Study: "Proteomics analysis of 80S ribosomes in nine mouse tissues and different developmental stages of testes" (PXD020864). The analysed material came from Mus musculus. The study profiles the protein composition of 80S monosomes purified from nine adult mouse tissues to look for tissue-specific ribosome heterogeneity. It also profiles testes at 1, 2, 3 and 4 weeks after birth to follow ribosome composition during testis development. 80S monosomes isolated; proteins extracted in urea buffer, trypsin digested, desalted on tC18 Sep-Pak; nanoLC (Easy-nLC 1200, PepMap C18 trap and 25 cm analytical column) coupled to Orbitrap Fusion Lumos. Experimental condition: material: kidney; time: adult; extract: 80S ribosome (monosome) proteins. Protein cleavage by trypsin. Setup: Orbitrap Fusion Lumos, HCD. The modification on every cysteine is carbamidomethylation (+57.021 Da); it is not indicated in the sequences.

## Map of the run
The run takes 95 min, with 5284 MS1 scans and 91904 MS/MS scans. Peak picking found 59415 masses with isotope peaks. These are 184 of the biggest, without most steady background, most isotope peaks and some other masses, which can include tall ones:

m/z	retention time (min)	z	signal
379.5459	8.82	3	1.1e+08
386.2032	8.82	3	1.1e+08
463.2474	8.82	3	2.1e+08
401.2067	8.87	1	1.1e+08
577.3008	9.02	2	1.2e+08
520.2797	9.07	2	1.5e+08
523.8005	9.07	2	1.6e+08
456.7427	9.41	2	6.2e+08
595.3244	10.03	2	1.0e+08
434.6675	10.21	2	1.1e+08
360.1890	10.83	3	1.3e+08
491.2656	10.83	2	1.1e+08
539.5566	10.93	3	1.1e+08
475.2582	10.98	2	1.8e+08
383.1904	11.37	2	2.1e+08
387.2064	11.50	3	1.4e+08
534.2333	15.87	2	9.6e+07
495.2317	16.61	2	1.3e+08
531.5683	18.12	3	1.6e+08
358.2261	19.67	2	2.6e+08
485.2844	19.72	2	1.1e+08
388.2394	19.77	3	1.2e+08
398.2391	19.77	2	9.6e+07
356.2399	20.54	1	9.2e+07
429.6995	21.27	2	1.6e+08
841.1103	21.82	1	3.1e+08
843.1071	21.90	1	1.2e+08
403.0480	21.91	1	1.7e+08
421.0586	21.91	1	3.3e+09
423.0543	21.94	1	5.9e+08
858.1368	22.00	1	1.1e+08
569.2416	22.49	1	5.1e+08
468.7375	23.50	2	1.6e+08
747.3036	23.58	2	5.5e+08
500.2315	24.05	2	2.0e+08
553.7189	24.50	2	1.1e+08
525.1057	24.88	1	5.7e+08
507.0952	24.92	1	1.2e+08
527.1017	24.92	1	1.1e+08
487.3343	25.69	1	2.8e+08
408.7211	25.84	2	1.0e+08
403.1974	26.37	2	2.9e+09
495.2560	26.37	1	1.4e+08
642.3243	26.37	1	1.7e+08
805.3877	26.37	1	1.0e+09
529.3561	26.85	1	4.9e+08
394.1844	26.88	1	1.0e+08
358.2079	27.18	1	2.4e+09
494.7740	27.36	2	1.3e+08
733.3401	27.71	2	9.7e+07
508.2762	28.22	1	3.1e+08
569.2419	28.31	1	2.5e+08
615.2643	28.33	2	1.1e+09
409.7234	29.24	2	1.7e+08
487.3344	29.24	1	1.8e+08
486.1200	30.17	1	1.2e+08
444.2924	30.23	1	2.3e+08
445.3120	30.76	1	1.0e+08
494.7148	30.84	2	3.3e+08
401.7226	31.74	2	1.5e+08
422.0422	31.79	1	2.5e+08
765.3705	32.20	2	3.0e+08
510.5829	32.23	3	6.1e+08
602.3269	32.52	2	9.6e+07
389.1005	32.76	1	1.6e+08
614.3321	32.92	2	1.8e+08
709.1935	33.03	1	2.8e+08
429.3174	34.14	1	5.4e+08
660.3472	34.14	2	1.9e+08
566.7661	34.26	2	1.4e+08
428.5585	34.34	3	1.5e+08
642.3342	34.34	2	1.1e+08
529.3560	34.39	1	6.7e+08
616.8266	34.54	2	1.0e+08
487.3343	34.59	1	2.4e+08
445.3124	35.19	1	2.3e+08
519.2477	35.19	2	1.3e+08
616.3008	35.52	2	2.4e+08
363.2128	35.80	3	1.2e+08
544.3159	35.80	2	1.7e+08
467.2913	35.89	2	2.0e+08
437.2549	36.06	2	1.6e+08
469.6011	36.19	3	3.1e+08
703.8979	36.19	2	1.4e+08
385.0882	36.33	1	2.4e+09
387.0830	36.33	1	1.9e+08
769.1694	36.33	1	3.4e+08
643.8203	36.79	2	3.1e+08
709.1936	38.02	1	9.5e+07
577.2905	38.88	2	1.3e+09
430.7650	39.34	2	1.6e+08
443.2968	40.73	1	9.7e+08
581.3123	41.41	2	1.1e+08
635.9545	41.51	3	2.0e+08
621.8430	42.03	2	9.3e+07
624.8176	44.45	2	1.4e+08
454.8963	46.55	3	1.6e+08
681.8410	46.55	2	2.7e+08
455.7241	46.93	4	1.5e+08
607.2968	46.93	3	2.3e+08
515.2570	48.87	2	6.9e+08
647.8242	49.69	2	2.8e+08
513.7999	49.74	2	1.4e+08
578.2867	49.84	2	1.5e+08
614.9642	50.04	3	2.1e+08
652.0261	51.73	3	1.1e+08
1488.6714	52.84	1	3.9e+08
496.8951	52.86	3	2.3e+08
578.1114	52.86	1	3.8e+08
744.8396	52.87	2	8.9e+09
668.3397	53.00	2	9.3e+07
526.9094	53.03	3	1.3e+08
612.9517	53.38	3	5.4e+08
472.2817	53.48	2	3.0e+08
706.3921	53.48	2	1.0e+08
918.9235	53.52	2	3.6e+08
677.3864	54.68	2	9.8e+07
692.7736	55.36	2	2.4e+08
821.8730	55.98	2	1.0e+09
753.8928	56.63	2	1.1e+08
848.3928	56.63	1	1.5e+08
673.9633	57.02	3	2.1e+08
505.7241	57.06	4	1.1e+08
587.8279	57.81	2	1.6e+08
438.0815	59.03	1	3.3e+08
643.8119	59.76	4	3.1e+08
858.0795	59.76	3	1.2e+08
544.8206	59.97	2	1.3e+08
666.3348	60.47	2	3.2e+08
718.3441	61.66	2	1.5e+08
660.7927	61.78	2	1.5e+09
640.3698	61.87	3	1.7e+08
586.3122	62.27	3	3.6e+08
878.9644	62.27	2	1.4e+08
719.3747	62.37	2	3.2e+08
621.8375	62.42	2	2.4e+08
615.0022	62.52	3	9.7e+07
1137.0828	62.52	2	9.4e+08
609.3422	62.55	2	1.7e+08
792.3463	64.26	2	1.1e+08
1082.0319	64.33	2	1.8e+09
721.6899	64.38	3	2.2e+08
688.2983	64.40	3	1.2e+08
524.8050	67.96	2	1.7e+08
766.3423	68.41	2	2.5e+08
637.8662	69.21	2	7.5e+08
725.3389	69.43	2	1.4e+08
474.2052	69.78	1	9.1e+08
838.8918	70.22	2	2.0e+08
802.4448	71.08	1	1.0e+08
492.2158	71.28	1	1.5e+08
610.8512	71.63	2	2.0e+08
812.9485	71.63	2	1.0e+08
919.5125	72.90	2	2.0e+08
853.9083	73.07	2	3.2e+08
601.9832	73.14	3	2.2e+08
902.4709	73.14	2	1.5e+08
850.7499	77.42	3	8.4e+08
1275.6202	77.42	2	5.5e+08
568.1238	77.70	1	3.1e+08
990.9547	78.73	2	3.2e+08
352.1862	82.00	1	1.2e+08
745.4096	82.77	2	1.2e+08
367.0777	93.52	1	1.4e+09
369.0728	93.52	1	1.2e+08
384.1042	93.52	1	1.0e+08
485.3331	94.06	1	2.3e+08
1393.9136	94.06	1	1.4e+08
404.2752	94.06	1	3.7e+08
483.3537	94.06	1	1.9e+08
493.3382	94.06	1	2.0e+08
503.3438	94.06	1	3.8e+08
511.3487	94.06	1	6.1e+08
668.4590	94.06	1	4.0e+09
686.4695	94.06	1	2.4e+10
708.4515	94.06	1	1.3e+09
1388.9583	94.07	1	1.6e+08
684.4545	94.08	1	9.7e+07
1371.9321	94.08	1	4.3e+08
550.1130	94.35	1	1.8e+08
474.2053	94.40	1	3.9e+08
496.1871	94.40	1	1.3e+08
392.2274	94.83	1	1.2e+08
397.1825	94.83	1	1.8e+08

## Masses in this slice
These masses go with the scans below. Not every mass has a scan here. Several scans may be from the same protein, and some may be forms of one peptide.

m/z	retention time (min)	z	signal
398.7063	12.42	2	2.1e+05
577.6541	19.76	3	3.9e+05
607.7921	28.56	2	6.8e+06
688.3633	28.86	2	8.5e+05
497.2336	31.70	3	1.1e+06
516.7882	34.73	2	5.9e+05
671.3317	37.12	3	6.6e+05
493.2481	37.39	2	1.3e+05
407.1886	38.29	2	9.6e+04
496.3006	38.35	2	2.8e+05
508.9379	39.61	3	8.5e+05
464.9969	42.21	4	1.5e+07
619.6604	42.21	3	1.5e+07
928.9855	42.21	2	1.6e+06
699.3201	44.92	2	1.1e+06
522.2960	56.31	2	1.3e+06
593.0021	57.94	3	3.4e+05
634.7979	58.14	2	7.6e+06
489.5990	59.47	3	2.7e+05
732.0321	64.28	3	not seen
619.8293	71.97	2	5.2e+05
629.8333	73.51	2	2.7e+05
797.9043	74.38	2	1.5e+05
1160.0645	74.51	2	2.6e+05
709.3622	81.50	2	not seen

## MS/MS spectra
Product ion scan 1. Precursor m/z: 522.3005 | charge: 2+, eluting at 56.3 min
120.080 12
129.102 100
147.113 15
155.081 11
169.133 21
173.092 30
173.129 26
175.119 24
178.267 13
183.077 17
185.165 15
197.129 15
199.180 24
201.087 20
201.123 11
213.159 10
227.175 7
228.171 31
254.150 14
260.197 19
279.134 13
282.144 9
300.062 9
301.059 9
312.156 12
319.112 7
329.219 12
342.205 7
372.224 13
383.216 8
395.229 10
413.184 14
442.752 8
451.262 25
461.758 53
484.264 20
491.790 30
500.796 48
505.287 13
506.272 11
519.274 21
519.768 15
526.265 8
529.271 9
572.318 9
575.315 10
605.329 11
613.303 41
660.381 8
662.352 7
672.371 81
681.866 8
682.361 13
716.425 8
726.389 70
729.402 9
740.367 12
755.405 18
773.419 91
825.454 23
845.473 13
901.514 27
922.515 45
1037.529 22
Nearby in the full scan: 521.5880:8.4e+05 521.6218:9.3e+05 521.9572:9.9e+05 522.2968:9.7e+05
Proposed peptide: [Carbamyl]-VKTPWELK 85%
Source protein: ATP synthase F(0) complex subunit 8 (Mtatp8, P03930)
Annotated peaks:
y1-H2O 129.102
y1 147.113
b2-NH3 254.150
y2 260.197
b3 372.224
int. PWE 413.184
y7-NH3^2+ 442.752
y7^2+ 451.262
int. PWEL 526.265
y4 575.315
y5 672.371
y6-H2O 755.405
y6 773.419
y7 901.514

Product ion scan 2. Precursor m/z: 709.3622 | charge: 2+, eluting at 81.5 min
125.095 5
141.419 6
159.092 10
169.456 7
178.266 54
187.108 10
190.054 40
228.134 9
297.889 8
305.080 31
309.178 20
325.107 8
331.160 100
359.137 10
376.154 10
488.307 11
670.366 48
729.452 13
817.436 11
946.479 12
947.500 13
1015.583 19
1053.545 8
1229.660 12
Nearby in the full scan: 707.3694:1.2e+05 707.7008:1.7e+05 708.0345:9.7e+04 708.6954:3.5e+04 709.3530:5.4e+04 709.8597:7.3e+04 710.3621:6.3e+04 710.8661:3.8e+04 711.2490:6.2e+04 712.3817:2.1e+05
Proposed peptide: none found

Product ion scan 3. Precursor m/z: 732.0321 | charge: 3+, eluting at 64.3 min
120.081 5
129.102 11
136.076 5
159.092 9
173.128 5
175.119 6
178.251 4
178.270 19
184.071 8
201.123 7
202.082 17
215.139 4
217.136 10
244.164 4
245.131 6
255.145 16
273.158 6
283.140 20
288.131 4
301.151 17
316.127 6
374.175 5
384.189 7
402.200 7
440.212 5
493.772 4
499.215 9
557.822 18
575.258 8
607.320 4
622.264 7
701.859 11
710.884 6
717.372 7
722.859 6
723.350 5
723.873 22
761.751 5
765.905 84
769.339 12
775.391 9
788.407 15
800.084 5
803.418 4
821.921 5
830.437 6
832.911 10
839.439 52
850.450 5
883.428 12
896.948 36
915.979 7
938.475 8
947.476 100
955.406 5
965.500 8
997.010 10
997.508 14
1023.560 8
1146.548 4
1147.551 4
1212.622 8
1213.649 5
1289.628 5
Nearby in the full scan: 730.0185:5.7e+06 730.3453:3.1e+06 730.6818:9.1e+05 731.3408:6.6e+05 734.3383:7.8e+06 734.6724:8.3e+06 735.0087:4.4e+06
Proposed peptide: [Carbamyl]-GTVTDFPGFDGRADAEVLRK 30%
Source protein: Annexin A5 (Anxa5, P48036), if the peptide is right
Annotated peaks:
immonium F 120.081
y1-H2O 129.102
int. TV-CO 173.128
b2-H2O 184.071
int. TV 201.123
b2 202.082
a3 273.158
b3-H2O 283.140
b3 301.151
b4-H2O 384.189
b4 402.200
b5-H2O 499.215
y10^2+ 557.822
y13^2+ 717.372
y14^2+ 765.905
y15-H2O^2+ 830.437
y15^2+ 839.439
y16^2+ 896.948
y17-H2O^2+ 938.475
y17^2+ 947.476
y18^2+ 997.010
y18^2+ isotope 997.508
y11-NH3 1212.622

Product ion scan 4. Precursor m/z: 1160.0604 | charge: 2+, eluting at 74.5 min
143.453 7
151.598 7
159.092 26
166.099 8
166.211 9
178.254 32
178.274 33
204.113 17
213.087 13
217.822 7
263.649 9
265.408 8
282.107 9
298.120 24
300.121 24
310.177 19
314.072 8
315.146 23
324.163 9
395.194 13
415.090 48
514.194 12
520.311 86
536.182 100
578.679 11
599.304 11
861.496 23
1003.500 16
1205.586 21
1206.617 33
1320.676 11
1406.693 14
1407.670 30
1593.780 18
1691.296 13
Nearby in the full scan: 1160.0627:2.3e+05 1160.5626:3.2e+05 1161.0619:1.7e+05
Proposed peptide: WQPDSISVSNPSCPMIPLYK 90%
Source protein: Carboxypeptidase M (Cpm, Q80V42)
Annotated peaks:
immonium W 159.092
int. PDS-H2O 282.107
b2-NH3 298.120
int. PDS 300.121
y2 310.177
b2 315.146
y4 520.311
int. PDSISV 599.304
y7 861.496
y10 1205.586
y12 1406.693

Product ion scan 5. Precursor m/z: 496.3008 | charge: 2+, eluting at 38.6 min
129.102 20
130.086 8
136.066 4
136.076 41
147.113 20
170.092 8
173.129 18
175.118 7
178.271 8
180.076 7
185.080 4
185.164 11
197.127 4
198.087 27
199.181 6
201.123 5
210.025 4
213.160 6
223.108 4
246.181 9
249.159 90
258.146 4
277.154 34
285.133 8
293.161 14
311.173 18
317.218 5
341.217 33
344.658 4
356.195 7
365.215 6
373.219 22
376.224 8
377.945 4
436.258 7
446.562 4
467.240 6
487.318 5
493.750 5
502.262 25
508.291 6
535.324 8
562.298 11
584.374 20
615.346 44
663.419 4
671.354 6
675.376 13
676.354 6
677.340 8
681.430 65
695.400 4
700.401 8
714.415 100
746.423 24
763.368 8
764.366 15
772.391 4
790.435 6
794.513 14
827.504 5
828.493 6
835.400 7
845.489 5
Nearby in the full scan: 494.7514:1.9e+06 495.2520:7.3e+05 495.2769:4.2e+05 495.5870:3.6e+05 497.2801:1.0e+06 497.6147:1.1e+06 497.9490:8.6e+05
Proposed peptide: QS[Dehydrated]LPPGLAVK 90%
Source protein: Large ribosomal subunit protein eL38 (Rpl38, Q9JJI8)
Annotated peaks:
y1-H2O 129.102
y1-NH3 130.086
y1 147.113
a2 170.092
b2-H2O 180.076
b2 198.087
y2 246.181
b3-H2O 293.161
b3 311.173
y3 317.218
y7^2+ 341.217
int. LPPG 365.215
int. PPGLA 436.258
int. PPGLAV 535.324
b6 562.298
y6 584.374
b7 675.376
y7 681.430
b8 746.423
y8 794.513
b9 845.489

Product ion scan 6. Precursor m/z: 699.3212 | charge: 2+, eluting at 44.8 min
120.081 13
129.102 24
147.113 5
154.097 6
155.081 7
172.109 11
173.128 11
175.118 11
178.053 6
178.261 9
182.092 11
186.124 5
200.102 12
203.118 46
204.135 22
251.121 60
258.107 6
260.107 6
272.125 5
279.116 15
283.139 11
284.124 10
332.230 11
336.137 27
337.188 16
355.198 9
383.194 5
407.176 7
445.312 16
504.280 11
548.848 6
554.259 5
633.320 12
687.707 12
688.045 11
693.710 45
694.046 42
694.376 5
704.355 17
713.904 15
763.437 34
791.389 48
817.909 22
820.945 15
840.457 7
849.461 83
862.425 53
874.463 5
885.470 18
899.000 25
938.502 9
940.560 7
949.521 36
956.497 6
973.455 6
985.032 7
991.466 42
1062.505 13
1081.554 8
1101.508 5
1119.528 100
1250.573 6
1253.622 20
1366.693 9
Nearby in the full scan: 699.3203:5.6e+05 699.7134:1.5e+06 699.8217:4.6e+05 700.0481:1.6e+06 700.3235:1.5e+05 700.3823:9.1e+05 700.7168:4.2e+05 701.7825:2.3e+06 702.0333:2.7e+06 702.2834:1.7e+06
Proposed peptide: FMGAEASAESIER 99%
Source protein: Amino acid transporter heavy chain SLC3A1 (Slc3a1, Q91WV7)
Annotated peaks:
immonium F 120.081
y1 175.118
a2 251.121
int. GAE 258.107
int. MGA 260.107
int. AEA 272.125
b2 279.116
b3 336.137
b4 407.176
y4 504.280
y5 633.320
y6 704.355
y7 791.389
y8 862.425
y9-H2O 973.455
y9 991.466
y10 1062.505
y11-H2O 1101.508
y11 1119.528
y12 1250.573

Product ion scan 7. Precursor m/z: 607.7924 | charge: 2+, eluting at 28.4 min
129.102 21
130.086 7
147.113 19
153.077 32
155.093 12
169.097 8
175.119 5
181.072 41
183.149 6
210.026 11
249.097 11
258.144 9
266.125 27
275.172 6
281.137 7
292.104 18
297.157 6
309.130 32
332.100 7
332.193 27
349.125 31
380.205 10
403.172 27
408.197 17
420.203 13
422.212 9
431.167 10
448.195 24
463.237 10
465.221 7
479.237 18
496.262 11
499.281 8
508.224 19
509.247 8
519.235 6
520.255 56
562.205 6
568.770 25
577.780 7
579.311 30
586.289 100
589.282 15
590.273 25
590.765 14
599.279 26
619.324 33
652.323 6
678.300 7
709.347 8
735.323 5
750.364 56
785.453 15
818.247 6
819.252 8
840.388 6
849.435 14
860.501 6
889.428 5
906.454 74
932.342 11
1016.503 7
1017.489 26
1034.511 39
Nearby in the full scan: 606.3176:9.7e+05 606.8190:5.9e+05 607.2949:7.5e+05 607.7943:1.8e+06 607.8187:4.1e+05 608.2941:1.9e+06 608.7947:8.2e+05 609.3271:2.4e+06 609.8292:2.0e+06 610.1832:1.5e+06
Proposed peptide: unidentified

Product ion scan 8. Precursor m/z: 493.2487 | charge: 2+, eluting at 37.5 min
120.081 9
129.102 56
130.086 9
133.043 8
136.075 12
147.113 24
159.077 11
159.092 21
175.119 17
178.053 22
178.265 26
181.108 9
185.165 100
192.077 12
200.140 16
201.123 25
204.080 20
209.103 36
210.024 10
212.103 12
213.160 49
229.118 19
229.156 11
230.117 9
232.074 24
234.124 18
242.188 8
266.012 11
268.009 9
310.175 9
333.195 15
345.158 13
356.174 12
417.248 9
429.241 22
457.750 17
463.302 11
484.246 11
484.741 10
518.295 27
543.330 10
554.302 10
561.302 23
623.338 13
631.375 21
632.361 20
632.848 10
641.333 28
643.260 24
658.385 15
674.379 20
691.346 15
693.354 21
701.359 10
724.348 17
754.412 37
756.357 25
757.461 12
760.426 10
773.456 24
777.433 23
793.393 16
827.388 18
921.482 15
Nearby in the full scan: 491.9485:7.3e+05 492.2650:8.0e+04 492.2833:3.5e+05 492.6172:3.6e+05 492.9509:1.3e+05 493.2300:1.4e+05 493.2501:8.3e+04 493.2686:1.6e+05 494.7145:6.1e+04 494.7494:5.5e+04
Proposed peptide: no peptide assigned

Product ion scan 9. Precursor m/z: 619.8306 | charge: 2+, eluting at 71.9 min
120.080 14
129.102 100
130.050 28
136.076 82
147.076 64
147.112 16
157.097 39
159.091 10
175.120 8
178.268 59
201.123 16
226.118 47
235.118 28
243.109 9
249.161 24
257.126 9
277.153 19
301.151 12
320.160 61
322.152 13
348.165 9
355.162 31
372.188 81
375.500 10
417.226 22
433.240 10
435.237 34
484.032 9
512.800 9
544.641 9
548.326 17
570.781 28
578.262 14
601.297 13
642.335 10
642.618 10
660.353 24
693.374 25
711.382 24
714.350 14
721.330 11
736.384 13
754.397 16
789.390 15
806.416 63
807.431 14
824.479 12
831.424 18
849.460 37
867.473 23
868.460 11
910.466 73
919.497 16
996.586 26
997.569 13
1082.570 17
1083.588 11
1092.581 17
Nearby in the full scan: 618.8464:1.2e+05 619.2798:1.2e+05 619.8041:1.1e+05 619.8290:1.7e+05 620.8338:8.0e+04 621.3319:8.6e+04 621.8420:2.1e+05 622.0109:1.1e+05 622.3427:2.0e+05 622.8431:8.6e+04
Proposed peptide: [Carbamyl]-IYLPHSLPQQ 85%
Source protein: ATP synthase F(0) complex subunit 8 (Mtatp8, P03930)
Annotated peaks:
a1 129.102
y1-NH3 130.050
immonium Y 136.076
y1 147.076
b1 157.097
int. SL 201.123
int. PQ 226.118
int. PH 235.118
int. YL-CO 249.161
y2-H2O 257.126
int. YL 277.153
b2 320.160
int. PHS 322.152
y3-NH3 355.162
y3 372.188
b3 433.240
int. LPHS 435.237
b6-H2O 736.384
b6 754.397
y7-NH3 789.390
y7 806.416
b7-H2O 849.460
b7 867.473
y8 919.497
y9 1082.570
b9 1092.581

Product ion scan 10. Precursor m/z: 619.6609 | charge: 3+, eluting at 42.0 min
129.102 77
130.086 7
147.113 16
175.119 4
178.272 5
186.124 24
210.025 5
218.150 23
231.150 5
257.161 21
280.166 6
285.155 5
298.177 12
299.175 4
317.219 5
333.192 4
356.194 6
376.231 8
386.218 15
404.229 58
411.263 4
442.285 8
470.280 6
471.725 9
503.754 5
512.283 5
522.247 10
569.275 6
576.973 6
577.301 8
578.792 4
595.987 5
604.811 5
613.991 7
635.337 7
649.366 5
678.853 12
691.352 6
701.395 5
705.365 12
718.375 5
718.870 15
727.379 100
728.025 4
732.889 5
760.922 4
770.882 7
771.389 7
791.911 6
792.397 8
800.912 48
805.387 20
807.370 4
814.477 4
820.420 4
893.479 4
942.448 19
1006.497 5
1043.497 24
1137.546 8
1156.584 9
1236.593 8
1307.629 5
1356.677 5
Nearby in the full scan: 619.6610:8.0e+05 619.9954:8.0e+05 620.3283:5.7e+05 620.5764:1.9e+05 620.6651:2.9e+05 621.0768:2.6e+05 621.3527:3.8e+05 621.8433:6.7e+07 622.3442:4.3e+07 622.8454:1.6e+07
Proposed peptide: AGKFPSLLTHNENMVAK 99%
Source protein: Large ribosomal subunit protein uL1 (Rpl10a, P53026)
Annotated peaks:
y1-H2O 129.102
y1-NH3 130.086
y1 147.113
int. GK 186.124
y2 218.150
b3 257.161
int. PSL-H2O 280.166
int. PSL 298.177
y3 317.219
int. GKF 333.192
b4-H2O 386.218
b4 404.229
int. PSLL 411.263
y8^2+ 471.725
y9^2+ 522.247
y15^3+ 576.973
y10^2+ 578.792
y16^3+ 595.987
p-NH3^3+ 613.991
y11^2+ 635.337
int. PSLLTH 649.366
y12^2+ 678.853
y6 691.352
b7 701.395
b13^2+ 705.365
y13-H2O^2+ 718.375
y13-NH3^2+ 718.870
y13^2+ 727.379
b14^2+ 770.882
b14^2+ isotope 771.389
y14-H2O^2+ 791.911
y14-NH3^2+ 792.397
y14^2+ 800.912
y7 805.387
b8 814.477
b15^2+ 820.420
y16^2+ 893.479
y8 942.448
y9 1043.497
y10 1156.584
y12 1356.677

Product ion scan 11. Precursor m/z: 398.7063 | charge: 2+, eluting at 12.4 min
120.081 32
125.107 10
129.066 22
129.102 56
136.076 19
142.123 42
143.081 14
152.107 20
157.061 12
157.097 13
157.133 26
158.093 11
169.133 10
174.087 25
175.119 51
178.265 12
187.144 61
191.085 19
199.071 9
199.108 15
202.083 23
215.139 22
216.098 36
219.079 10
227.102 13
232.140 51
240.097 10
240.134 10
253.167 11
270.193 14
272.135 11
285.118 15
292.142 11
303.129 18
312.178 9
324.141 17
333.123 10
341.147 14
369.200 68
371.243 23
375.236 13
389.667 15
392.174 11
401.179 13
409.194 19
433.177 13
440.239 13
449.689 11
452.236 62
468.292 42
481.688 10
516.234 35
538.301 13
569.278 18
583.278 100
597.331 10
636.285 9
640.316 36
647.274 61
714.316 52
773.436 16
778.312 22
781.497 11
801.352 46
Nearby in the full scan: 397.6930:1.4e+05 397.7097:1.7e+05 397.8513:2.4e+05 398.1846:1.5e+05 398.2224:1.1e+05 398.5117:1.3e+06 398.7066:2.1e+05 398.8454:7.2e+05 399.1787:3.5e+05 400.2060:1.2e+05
Proposed peptide: QEVAGHR 90%
Source protein: Transforming, acidic coiled-coil containing protein 2 (Tacc2, E9Q8T1)
Annotated peaks:
y1-NH3 158.093
y1 175.119
b2-H2O 240.097
y2 312.178
y3 369.200
y4 440.239

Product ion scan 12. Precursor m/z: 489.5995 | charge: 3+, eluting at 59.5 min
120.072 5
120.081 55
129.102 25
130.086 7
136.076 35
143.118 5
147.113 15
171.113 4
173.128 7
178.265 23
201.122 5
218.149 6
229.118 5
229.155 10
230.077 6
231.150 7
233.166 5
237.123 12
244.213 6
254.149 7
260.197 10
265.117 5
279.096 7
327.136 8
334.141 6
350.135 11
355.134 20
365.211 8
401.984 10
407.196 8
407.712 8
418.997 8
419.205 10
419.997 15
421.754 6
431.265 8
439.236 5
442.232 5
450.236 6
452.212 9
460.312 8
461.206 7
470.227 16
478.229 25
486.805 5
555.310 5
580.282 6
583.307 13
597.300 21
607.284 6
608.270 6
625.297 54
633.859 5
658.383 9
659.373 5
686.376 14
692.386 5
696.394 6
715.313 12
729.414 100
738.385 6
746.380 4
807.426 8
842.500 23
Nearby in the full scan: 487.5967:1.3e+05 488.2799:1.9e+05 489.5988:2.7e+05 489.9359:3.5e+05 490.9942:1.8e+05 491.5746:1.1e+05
Proposed peptide: KYDAFLAS[Dehydrated]ESLIK 50% / KYDAFLASE[Dehydrated]SLIK 35%
Positional isomers that this scan does not fully resolve.
Source protein: Large ribosomal subunit protein uL1 (Rpl10a, P53026)
Annotated peaks (first sequence):
immonium F 120.081
y1-H2O 129.102
y1-NH3 130.086
immonium Y 136.076
y1 147.113
int. SL-CO 173.128
int. SL 201.122
int. LAS[Dehydrated] 254.149
y2 260.197
int. YD 279.096
int. DAF 334.141
int. YDA 350.135
y7^2+ 365.211
b3 407.196
y8^2+ 421.754
a4 450.236
y4 460.312
b4-NH3 461.206
b4 478.229
a5 597.300
b5-H2O 607.284
b5-NH3 608.270
b5 625.297
y6 658.383
y7 729.414
b6 738.385
y8 842.500

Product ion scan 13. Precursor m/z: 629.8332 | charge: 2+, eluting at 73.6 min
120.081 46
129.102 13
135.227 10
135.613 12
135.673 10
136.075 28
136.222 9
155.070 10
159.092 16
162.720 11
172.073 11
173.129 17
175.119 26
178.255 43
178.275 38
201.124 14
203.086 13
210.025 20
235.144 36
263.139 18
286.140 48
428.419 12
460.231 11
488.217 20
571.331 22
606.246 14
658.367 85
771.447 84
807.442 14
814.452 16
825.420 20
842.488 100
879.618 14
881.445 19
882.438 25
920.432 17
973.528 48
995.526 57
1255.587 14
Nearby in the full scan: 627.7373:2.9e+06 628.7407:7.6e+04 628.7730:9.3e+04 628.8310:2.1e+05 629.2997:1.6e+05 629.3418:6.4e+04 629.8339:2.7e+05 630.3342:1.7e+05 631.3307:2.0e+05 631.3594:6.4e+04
Proposed peptide: GDIMAISPWIR 99%
Source protein: Solute carrier family 23 member 1 (Slc23a1, Q9Z2J0)
Annotated peaks:
immonium W 159.092
int. IS-CO 173.129
y1 175.119
int. IS 201.124
int. MA 203.086
b3 286.140
b5 488.217
y4 571.331
y5 658.367
y6 771.447
y7 842.488
y8 973.528

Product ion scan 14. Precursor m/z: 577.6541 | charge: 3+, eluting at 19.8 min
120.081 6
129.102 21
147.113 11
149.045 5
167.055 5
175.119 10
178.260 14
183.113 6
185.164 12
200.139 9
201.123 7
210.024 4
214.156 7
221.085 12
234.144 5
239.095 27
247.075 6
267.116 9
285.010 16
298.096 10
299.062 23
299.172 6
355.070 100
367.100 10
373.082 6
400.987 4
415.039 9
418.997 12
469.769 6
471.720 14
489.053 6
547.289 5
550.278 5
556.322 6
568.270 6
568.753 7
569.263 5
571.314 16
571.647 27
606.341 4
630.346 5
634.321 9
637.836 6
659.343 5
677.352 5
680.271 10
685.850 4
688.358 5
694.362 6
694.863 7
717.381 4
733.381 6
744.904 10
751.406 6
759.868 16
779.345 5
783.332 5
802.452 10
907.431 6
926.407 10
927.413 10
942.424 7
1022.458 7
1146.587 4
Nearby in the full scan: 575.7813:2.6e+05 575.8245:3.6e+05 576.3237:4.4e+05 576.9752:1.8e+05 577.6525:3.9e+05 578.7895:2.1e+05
Proposed peptide: QILTKGEVQVSDKER isolated at M+1 90%
Source protein: Ribosome maturation protein SBDS (Sbds, P70122)
Annotated peaks:
y1 175.119
a2 214.156
y4 547.289
p-H2O^3+ 571.314
p-NH3^3+ 571.647
y5 634.321
y11^2+ 637.836
y12^2+ 688.358
y6 733.381
y13^2+ 744.904
y10 1146.587

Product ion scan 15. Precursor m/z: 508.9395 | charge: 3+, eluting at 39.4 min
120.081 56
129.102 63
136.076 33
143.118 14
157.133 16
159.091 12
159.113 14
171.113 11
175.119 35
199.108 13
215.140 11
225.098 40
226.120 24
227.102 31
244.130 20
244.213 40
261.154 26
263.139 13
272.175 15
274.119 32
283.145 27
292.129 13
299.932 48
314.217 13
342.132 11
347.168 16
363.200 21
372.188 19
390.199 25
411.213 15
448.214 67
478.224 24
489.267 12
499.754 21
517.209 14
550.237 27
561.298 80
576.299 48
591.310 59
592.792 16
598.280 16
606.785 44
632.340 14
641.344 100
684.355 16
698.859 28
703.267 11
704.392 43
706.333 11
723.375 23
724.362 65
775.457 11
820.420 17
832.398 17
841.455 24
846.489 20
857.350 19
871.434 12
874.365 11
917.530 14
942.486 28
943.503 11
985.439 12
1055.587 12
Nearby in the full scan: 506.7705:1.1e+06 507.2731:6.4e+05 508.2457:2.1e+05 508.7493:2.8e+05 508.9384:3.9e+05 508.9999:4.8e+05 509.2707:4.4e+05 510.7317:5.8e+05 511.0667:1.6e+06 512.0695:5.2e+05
Proposed peptide: KDPEITHLIDSTR 99%
Source protein: Carboxypeptidase M (Cpm, Q80V42)
Annotated peaks:
y1 175.119
b2-H2O 226.120
b2-NH3 227.102
b2 244.130
int. DPE 342.132
y3 363.200
b7^2+ 411.213
y4 478.224
y5 591.310
y11-H2O^2+ 632.340
y11^2+ 641.344
b6 684.355
y12^2+ 698.859
y6 704.392
y7 841.455
y9 1055.587
Probable co-eluting peptide: GSFYITGDR, charge 2, m/z 508.25; its peaks: b3 292.129, y3 347.168, y4 448.214, y5 561.298, y6 724.362, y7 871.434

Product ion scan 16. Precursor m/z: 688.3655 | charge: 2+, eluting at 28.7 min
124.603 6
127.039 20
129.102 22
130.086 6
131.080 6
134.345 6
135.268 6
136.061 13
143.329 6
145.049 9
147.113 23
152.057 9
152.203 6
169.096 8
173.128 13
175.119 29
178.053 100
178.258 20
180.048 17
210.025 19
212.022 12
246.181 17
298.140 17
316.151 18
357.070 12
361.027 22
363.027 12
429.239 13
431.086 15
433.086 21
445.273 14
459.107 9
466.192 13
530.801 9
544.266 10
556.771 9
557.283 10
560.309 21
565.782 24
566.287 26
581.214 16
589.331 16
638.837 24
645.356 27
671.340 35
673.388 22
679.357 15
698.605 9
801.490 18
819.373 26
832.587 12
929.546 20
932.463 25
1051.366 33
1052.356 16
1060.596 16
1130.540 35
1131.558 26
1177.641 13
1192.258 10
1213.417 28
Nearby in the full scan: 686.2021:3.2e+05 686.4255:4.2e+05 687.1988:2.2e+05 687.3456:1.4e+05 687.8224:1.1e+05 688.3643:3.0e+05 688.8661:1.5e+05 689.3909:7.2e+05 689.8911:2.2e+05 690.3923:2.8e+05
Proposed peptide: VSEMQKLDAQVK 99%
Source protein: Dolichyl-diphosphooligosaccharide--protein glycosyltransferase subunit 1 (Rpn1, Q91YQ5)
Annotated peaks:
y1-H2O 129.102
y1-NH3 130.086
y1 147.113
b2-H2O 169.096
y2 246.181
b3-H2O 298.140
b3 316.151
y4 445.273
y9^2+ 530.801
b10-H2O^2+ 556.771
y5 560.309
b10^2+ 565.782
b10^2+ isotope 566.287
y11^2+ 638.837
y6 673.388
p-H2O^2+ 679.357
y7 801.490
y8 929.546
y9 1060.596
b10 1130.540

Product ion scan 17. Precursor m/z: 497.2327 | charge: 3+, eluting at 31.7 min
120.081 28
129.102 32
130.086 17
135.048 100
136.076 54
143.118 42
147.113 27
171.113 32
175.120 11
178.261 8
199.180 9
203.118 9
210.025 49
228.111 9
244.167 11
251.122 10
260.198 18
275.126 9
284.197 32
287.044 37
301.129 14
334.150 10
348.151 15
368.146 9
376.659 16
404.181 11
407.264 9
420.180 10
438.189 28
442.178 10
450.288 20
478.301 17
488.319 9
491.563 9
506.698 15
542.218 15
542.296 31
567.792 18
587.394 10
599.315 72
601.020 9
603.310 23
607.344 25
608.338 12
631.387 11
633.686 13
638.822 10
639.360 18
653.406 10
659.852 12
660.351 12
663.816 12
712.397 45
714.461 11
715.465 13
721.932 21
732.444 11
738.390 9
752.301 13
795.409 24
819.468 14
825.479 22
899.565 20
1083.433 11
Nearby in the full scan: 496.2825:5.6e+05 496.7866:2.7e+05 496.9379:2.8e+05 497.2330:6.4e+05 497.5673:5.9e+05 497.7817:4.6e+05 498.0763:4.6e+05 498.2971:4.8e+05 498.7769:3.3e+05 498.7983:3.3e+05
Proposed peptide: YHHQEGMEAFLK 99%
Source protein: Carboxypeptidase M (Cpm, Q80V42)
Annotated peaks:
immonium F 120.081
y1-H2O 129.102
y1-NH3 130.086
immonium Y 136.076
y1 147.113
y2 260.198
b2 301.129
b5^2+ 348.151
b6-NH3^2+ 368.146
b6^2+ 376.659
y3 407.264
b3-H2O 420.180
b3 438.189
b7^2+ 442.178
y4 478.301
p-NH3^3+ 491.563
b8^2+ 506.698
b9^2+ 542.218
y5 607.344
y11^2+ 663.816
y6 738.390
b6 752.301
y7 795.409
b9 1083.433

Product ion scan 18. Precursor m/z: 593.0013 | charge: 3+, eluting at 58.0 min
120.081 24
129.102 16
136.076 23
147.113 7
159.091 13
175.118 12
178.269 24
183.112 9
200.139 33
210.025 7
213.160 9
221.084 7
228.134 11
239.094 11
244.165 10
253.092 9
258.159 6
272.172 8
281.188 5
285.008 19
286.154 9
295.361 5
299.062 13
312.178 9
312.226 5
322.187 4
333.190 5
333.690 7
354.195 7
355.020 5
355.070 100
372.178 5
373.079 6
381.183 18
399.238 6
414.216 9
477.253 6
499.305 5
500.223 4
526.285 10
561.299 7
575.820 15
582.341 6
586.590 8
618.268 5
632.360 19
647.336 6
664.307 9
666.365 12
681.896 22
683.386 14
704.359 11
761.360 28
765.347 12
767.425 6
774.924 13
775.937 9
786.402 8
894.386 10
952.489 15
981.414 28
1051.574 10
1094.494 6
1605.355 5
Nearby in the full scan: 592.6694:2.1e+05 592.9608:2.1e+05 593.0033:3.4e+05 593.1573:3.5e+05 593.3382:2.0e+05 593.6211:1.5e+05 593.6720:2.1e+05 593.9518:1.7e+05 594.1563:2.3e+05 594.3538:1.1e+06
Proposed peptide: NLWVLVVGQTPKEHR isolated at M+1 99%
Source protein: Carboxypeptidase M (Cpm, Q80V42)
Annotated peaks:
immonium W 159.091
y1 175.118
a2 200.139
b2 228.134
y2 312.178
int. VLV 312.226
y5^2+ 333.690
int. LWV 399.238
b3 414.216
y9^2+ 526.285
y10^2+ 575.820
y11^2+ 632.360
y5 666.365
y12^2+ 681.896
y6 767.425
y13^2+ 774.924
y8 952.489
y9 1051.574

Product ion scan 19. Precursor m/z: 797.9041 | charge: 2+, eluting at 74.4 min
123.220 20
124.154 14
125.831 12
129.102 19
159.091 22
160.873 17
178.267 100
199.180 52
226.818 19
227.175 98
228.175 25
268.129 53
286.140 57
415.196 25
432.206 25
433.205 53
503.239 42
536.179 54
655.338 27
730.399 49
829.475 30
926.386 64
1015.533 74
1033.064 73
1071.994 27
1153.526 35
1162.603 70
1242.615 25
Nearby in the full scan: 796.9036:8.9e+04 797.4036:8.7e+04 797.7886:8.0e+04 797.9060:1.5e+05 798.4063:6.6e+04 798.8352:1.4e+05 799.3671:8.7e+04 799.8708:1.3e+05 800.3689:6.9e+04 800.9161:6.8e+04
Proposed peptide: [Acetyl]-AATFFGEVVKAPCR 99%
Source protein: Proteasome assembly chaperone 1 (Psmg1, Q9JK23)
Annotated peaks:
b3-H2O 268.129
b3 286.140
b4-H2O 415.196
y3 432.206
b4 433.205
y4 503.239
y11^2+ 655.338
y6 730.399
y7 829.475
y9 1015.533
y10 1162.603

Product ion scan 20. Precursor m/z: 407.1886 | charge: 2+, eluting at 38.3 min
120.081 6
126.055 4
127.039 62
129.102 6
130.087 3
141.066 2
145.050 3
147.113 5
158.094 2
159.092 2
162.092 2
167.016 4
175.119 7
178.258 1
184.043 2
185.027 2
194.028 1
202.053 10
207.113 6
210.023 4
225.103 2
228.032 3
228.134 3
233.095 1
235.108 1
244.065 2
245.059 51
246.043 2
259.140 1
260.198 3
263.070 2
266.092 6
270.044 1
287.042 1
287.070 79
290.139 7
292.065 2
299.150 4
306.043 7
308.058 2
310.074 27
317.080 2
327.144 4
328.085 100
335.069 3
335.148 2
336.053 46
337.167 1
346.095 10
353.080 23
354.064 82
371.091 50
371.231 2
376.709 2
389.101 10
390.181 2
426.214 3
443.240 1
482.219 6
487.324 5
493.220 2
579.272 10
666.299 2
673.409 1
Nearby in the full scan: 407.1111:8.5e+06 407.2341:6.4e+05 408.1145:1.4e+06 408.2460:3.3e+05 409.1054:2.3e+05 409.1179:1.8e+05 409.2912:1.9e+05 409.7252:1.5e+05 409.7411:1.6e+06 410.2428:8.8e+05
Proposed peptide: FSSESTR 80%
Source protein: Arf-GAP with SH3 domain, ANK repeat and PH domain-containing protein 3 (Asap3, Q5U464), if the peptide is right
Annotated peaks:
immonium F 120.081
y1-NH3 158.094
y1 175.119
a2 207.113
b2 235.108
y2-NH3 259.140
y5^2+ 290.139
y5 579.272
y6 666.299

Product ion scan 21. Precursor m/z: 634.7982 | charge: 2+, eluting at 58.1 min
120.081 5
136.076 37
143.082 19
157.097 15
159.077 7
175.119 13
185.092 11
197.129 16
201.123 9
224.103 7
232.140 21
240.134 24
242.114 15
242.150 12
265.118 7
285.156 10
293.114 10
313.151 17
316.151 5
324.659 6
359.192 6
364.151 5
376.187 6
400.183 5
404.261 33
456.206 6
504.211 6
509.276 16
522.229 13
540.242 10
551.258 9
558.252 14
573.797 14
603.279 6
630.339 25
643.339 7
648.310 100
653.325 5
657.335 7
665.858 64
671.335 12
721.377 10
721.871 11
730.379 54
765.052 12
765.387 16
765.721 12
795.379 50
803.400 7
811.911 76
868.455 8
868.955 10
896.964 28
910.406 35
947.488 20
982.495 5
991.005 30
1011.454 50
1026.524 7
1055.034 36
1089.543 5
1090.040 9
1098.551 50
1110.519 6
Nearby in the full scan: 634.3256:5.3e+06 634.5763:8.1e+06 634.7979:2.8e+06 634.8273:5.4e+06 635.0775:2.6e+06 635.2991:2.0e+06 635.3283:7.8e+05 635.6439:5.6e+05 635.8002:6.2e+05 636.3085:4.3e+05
Proposed peptide: GTVTDFPGFDGR 99%
Source protein: Annexin A5 (Anxa5, P48036)
Annotated peaks:
immonium F 120.081
b2 159.077
y1 175.119
y2 232.140
b3-H2O 240.134
int. VTD 316.151
y6^2+ 324.659
b4 359.192
int. TDF 364.151
b5-H2O 456.206
y5 551.258
b6-H2O 603.279
y6 648.310
y7 795.379
y8 910.406
y9 1011.454
y10 1110.519

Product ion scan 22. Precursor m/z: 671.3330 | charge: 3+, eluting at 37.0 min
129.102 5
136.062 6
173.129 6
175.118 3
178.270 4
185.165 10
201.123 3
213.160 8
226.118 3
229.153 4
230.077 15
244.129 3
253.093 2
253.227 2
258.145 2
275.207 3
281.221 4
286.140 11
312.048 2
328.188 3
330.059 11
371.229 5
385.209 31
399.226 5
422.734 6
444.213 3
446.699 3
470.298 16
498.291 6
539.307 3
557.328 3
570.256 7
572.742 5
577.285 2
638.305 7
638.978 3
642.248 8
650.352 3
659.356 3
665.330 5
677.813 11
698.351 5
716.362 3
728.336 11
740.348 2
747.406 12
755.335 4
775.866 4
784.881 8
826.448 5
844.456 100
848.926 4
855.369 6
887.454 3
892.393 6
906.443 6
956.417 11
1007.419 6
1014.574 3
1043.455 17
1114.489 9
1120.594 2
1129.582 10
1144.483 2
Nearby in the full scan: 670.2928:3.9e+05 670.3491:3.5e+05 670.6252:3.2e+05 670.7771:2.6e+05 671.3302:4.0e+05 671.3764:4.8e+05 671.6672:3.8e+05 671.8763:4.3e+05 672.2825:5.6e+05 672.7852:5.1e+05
Proposed peptide: VTDKLTPIHDHIFCCR 99%
Source protein: Proteasome subunit beta type-6 (Psmb6, Q60692)
Annotated peaks:
a2 173.129
y1 175.118
b2 201.123
y6^2+ 446.699
b5 557.328
y8^2+ 572.742
y4 642.248
p-H2O^3+ 665.330
y10^2+ 677.813
y11^2+ 728.336
y5 755.335
y12-H2O^2+ 775.866
y12^2+ 784.881
y13^2+ 848.926
y6 892.393
y14^2+ 906.443
y7 1007.419
b10 1120.594
y8 1144.483
Probable co-eluting peptide: VLDGIPPPYDKK, charge 2, m/z 671.37; its peaks: b2 213.160, y2 275.207, b3 328.188, b4 385.209, b5 498.291, y5 650.352, y6 747.406, y7 844.456, y10 1129.582

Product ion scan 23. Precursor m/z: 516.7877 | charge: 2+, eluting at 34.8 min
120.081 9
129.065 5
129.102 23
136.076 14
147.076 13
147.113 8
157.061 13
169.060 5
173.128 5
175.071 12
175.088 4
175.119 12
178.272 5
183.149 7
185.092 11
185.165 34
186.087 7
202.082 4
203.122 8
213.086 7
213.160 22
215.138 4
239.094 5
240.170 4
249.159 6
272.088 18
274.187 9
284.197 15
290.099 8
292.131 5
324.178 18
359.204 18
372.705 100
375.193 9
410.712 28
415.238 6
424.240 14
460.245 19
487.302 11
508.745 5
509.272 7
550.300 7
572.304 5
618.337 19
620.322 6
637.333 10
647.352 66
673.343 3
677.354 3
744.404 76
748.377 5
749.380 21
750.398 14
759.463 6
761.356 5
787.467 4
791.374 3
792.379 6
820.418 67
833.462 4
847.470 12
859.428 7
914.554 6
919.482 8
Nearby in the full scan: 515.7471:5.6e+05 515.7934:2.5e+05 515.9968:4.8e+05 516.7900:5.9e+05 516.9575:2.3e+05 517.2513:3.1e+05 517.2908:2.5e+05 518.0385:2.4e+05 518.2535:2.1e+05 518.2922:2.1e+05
Proposed peptide: IVAMMKPSR 99%
Source protein: Annexin A5 (Anxa5, P48036)
Annotated peaks:
y1 175.119
a2 185.165
b2 213.160
b3 284.197
y3 359.204
y6^2+ 375.193
y7^2+ 410.712
b4 415.238
y8^2+ 460.245
y4 487.302
y5 618.337
y6 749.380
y7 820.418
y8 919.482

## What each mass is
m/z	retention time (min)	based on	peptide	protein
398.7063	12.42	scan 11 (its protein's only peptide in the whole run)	QEVAGHR	Tacc2 (rests on one peptide)
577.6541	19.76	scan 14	QILTKGEVQVSDKER isolated at M+1	Sbds
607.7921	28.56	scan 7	unlabelled	-
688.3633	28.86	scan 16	VSEMQKLDAQVK	Rpn1
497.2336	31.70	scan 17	YHHQEGMEAFLK	Cpm
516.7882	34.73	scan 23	IVAMMKPSR	Anxa5
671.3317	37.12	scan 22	VTDKLTPIHDHIFCCR	Psmb6
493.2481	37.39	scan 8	unlabelled	-
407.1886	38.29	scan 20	FSSESTR (uncertain)	Asap3, if the peptide is right
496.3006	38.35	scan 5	QS[Dehydrated]LPPGLAVK	Rpl38
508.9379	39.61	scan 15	KDPEITHLIDSTR	Cpm
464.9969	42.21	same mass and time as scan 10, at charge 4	AGKFPSLLTHNENMVAK	Rpl10a
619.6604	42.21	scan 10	AGKFPSLLTHNENMVAK	Rpl10a
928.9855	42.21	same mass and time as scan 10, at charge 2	AGKFPSLLTHNENMVAK	Rpl10a
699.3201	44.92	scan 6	FMGAEASAESIER	Slc3a1
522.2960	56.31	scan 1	[Carbamyl]-VKTPWELK	Mtatp8
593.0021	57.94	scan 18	NLWVLVVGQTPKEHR isolated at M+1	Cpm
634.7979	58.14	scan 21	GTVTDFPGFDGR	Anxa5
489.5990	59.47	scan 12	KYDAFLAS[Dehydrated]ESLIK (site uncertain)	Rpl10a
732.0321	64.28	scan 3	[Carbamyl]-GTVTDFPGFDGRADAEVLRK (only a guess)	Anxa5, if the peptide is right
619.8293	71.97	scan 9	[Carbamyl]-IYLPHSLPQQ	Mtatp8
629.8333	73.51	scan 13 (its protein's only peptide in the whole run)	GDIMAISPWIR	Slc23a1 (rests on one peptide)
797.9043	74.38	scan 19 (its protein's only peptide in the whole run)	[Acetyl]-AATFFGEVVKAPCR	Psmg1 (rests on one peptide)
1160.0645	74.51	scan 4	WQPDSISVSNPSCPMIPLYK	Cpm
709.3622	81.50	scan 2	unlabelled	-

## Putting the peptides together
- Scans 1 and 9: 2 peptides of ATP synthase F(0) complex subunit 8 (Mtatp8, P03930). These scans cover residues 47-54 and 58-67 of its 67 residues.
- Scans 4, 15, 17 and 18: 4 peptides of Carboxypeptidase M (Cpm, Q80V42). These scans cover residues 22-33, 56-70, 106-118 and 398-417 of its 443 residues.
- Scans 10 and 12: 2 peptides of Large ribosomal subunit protein uL1 (Rpl10a, P53026). These scans cover residues 106-118 and 131-147 of its 217 residues.
- Scans 21 and 23: 2 peptides of Annexin A5 (Anxa5, P48036). These scans cover residues 5-16 and 79-87 of its 319 residues. Scan 3 may belong here too.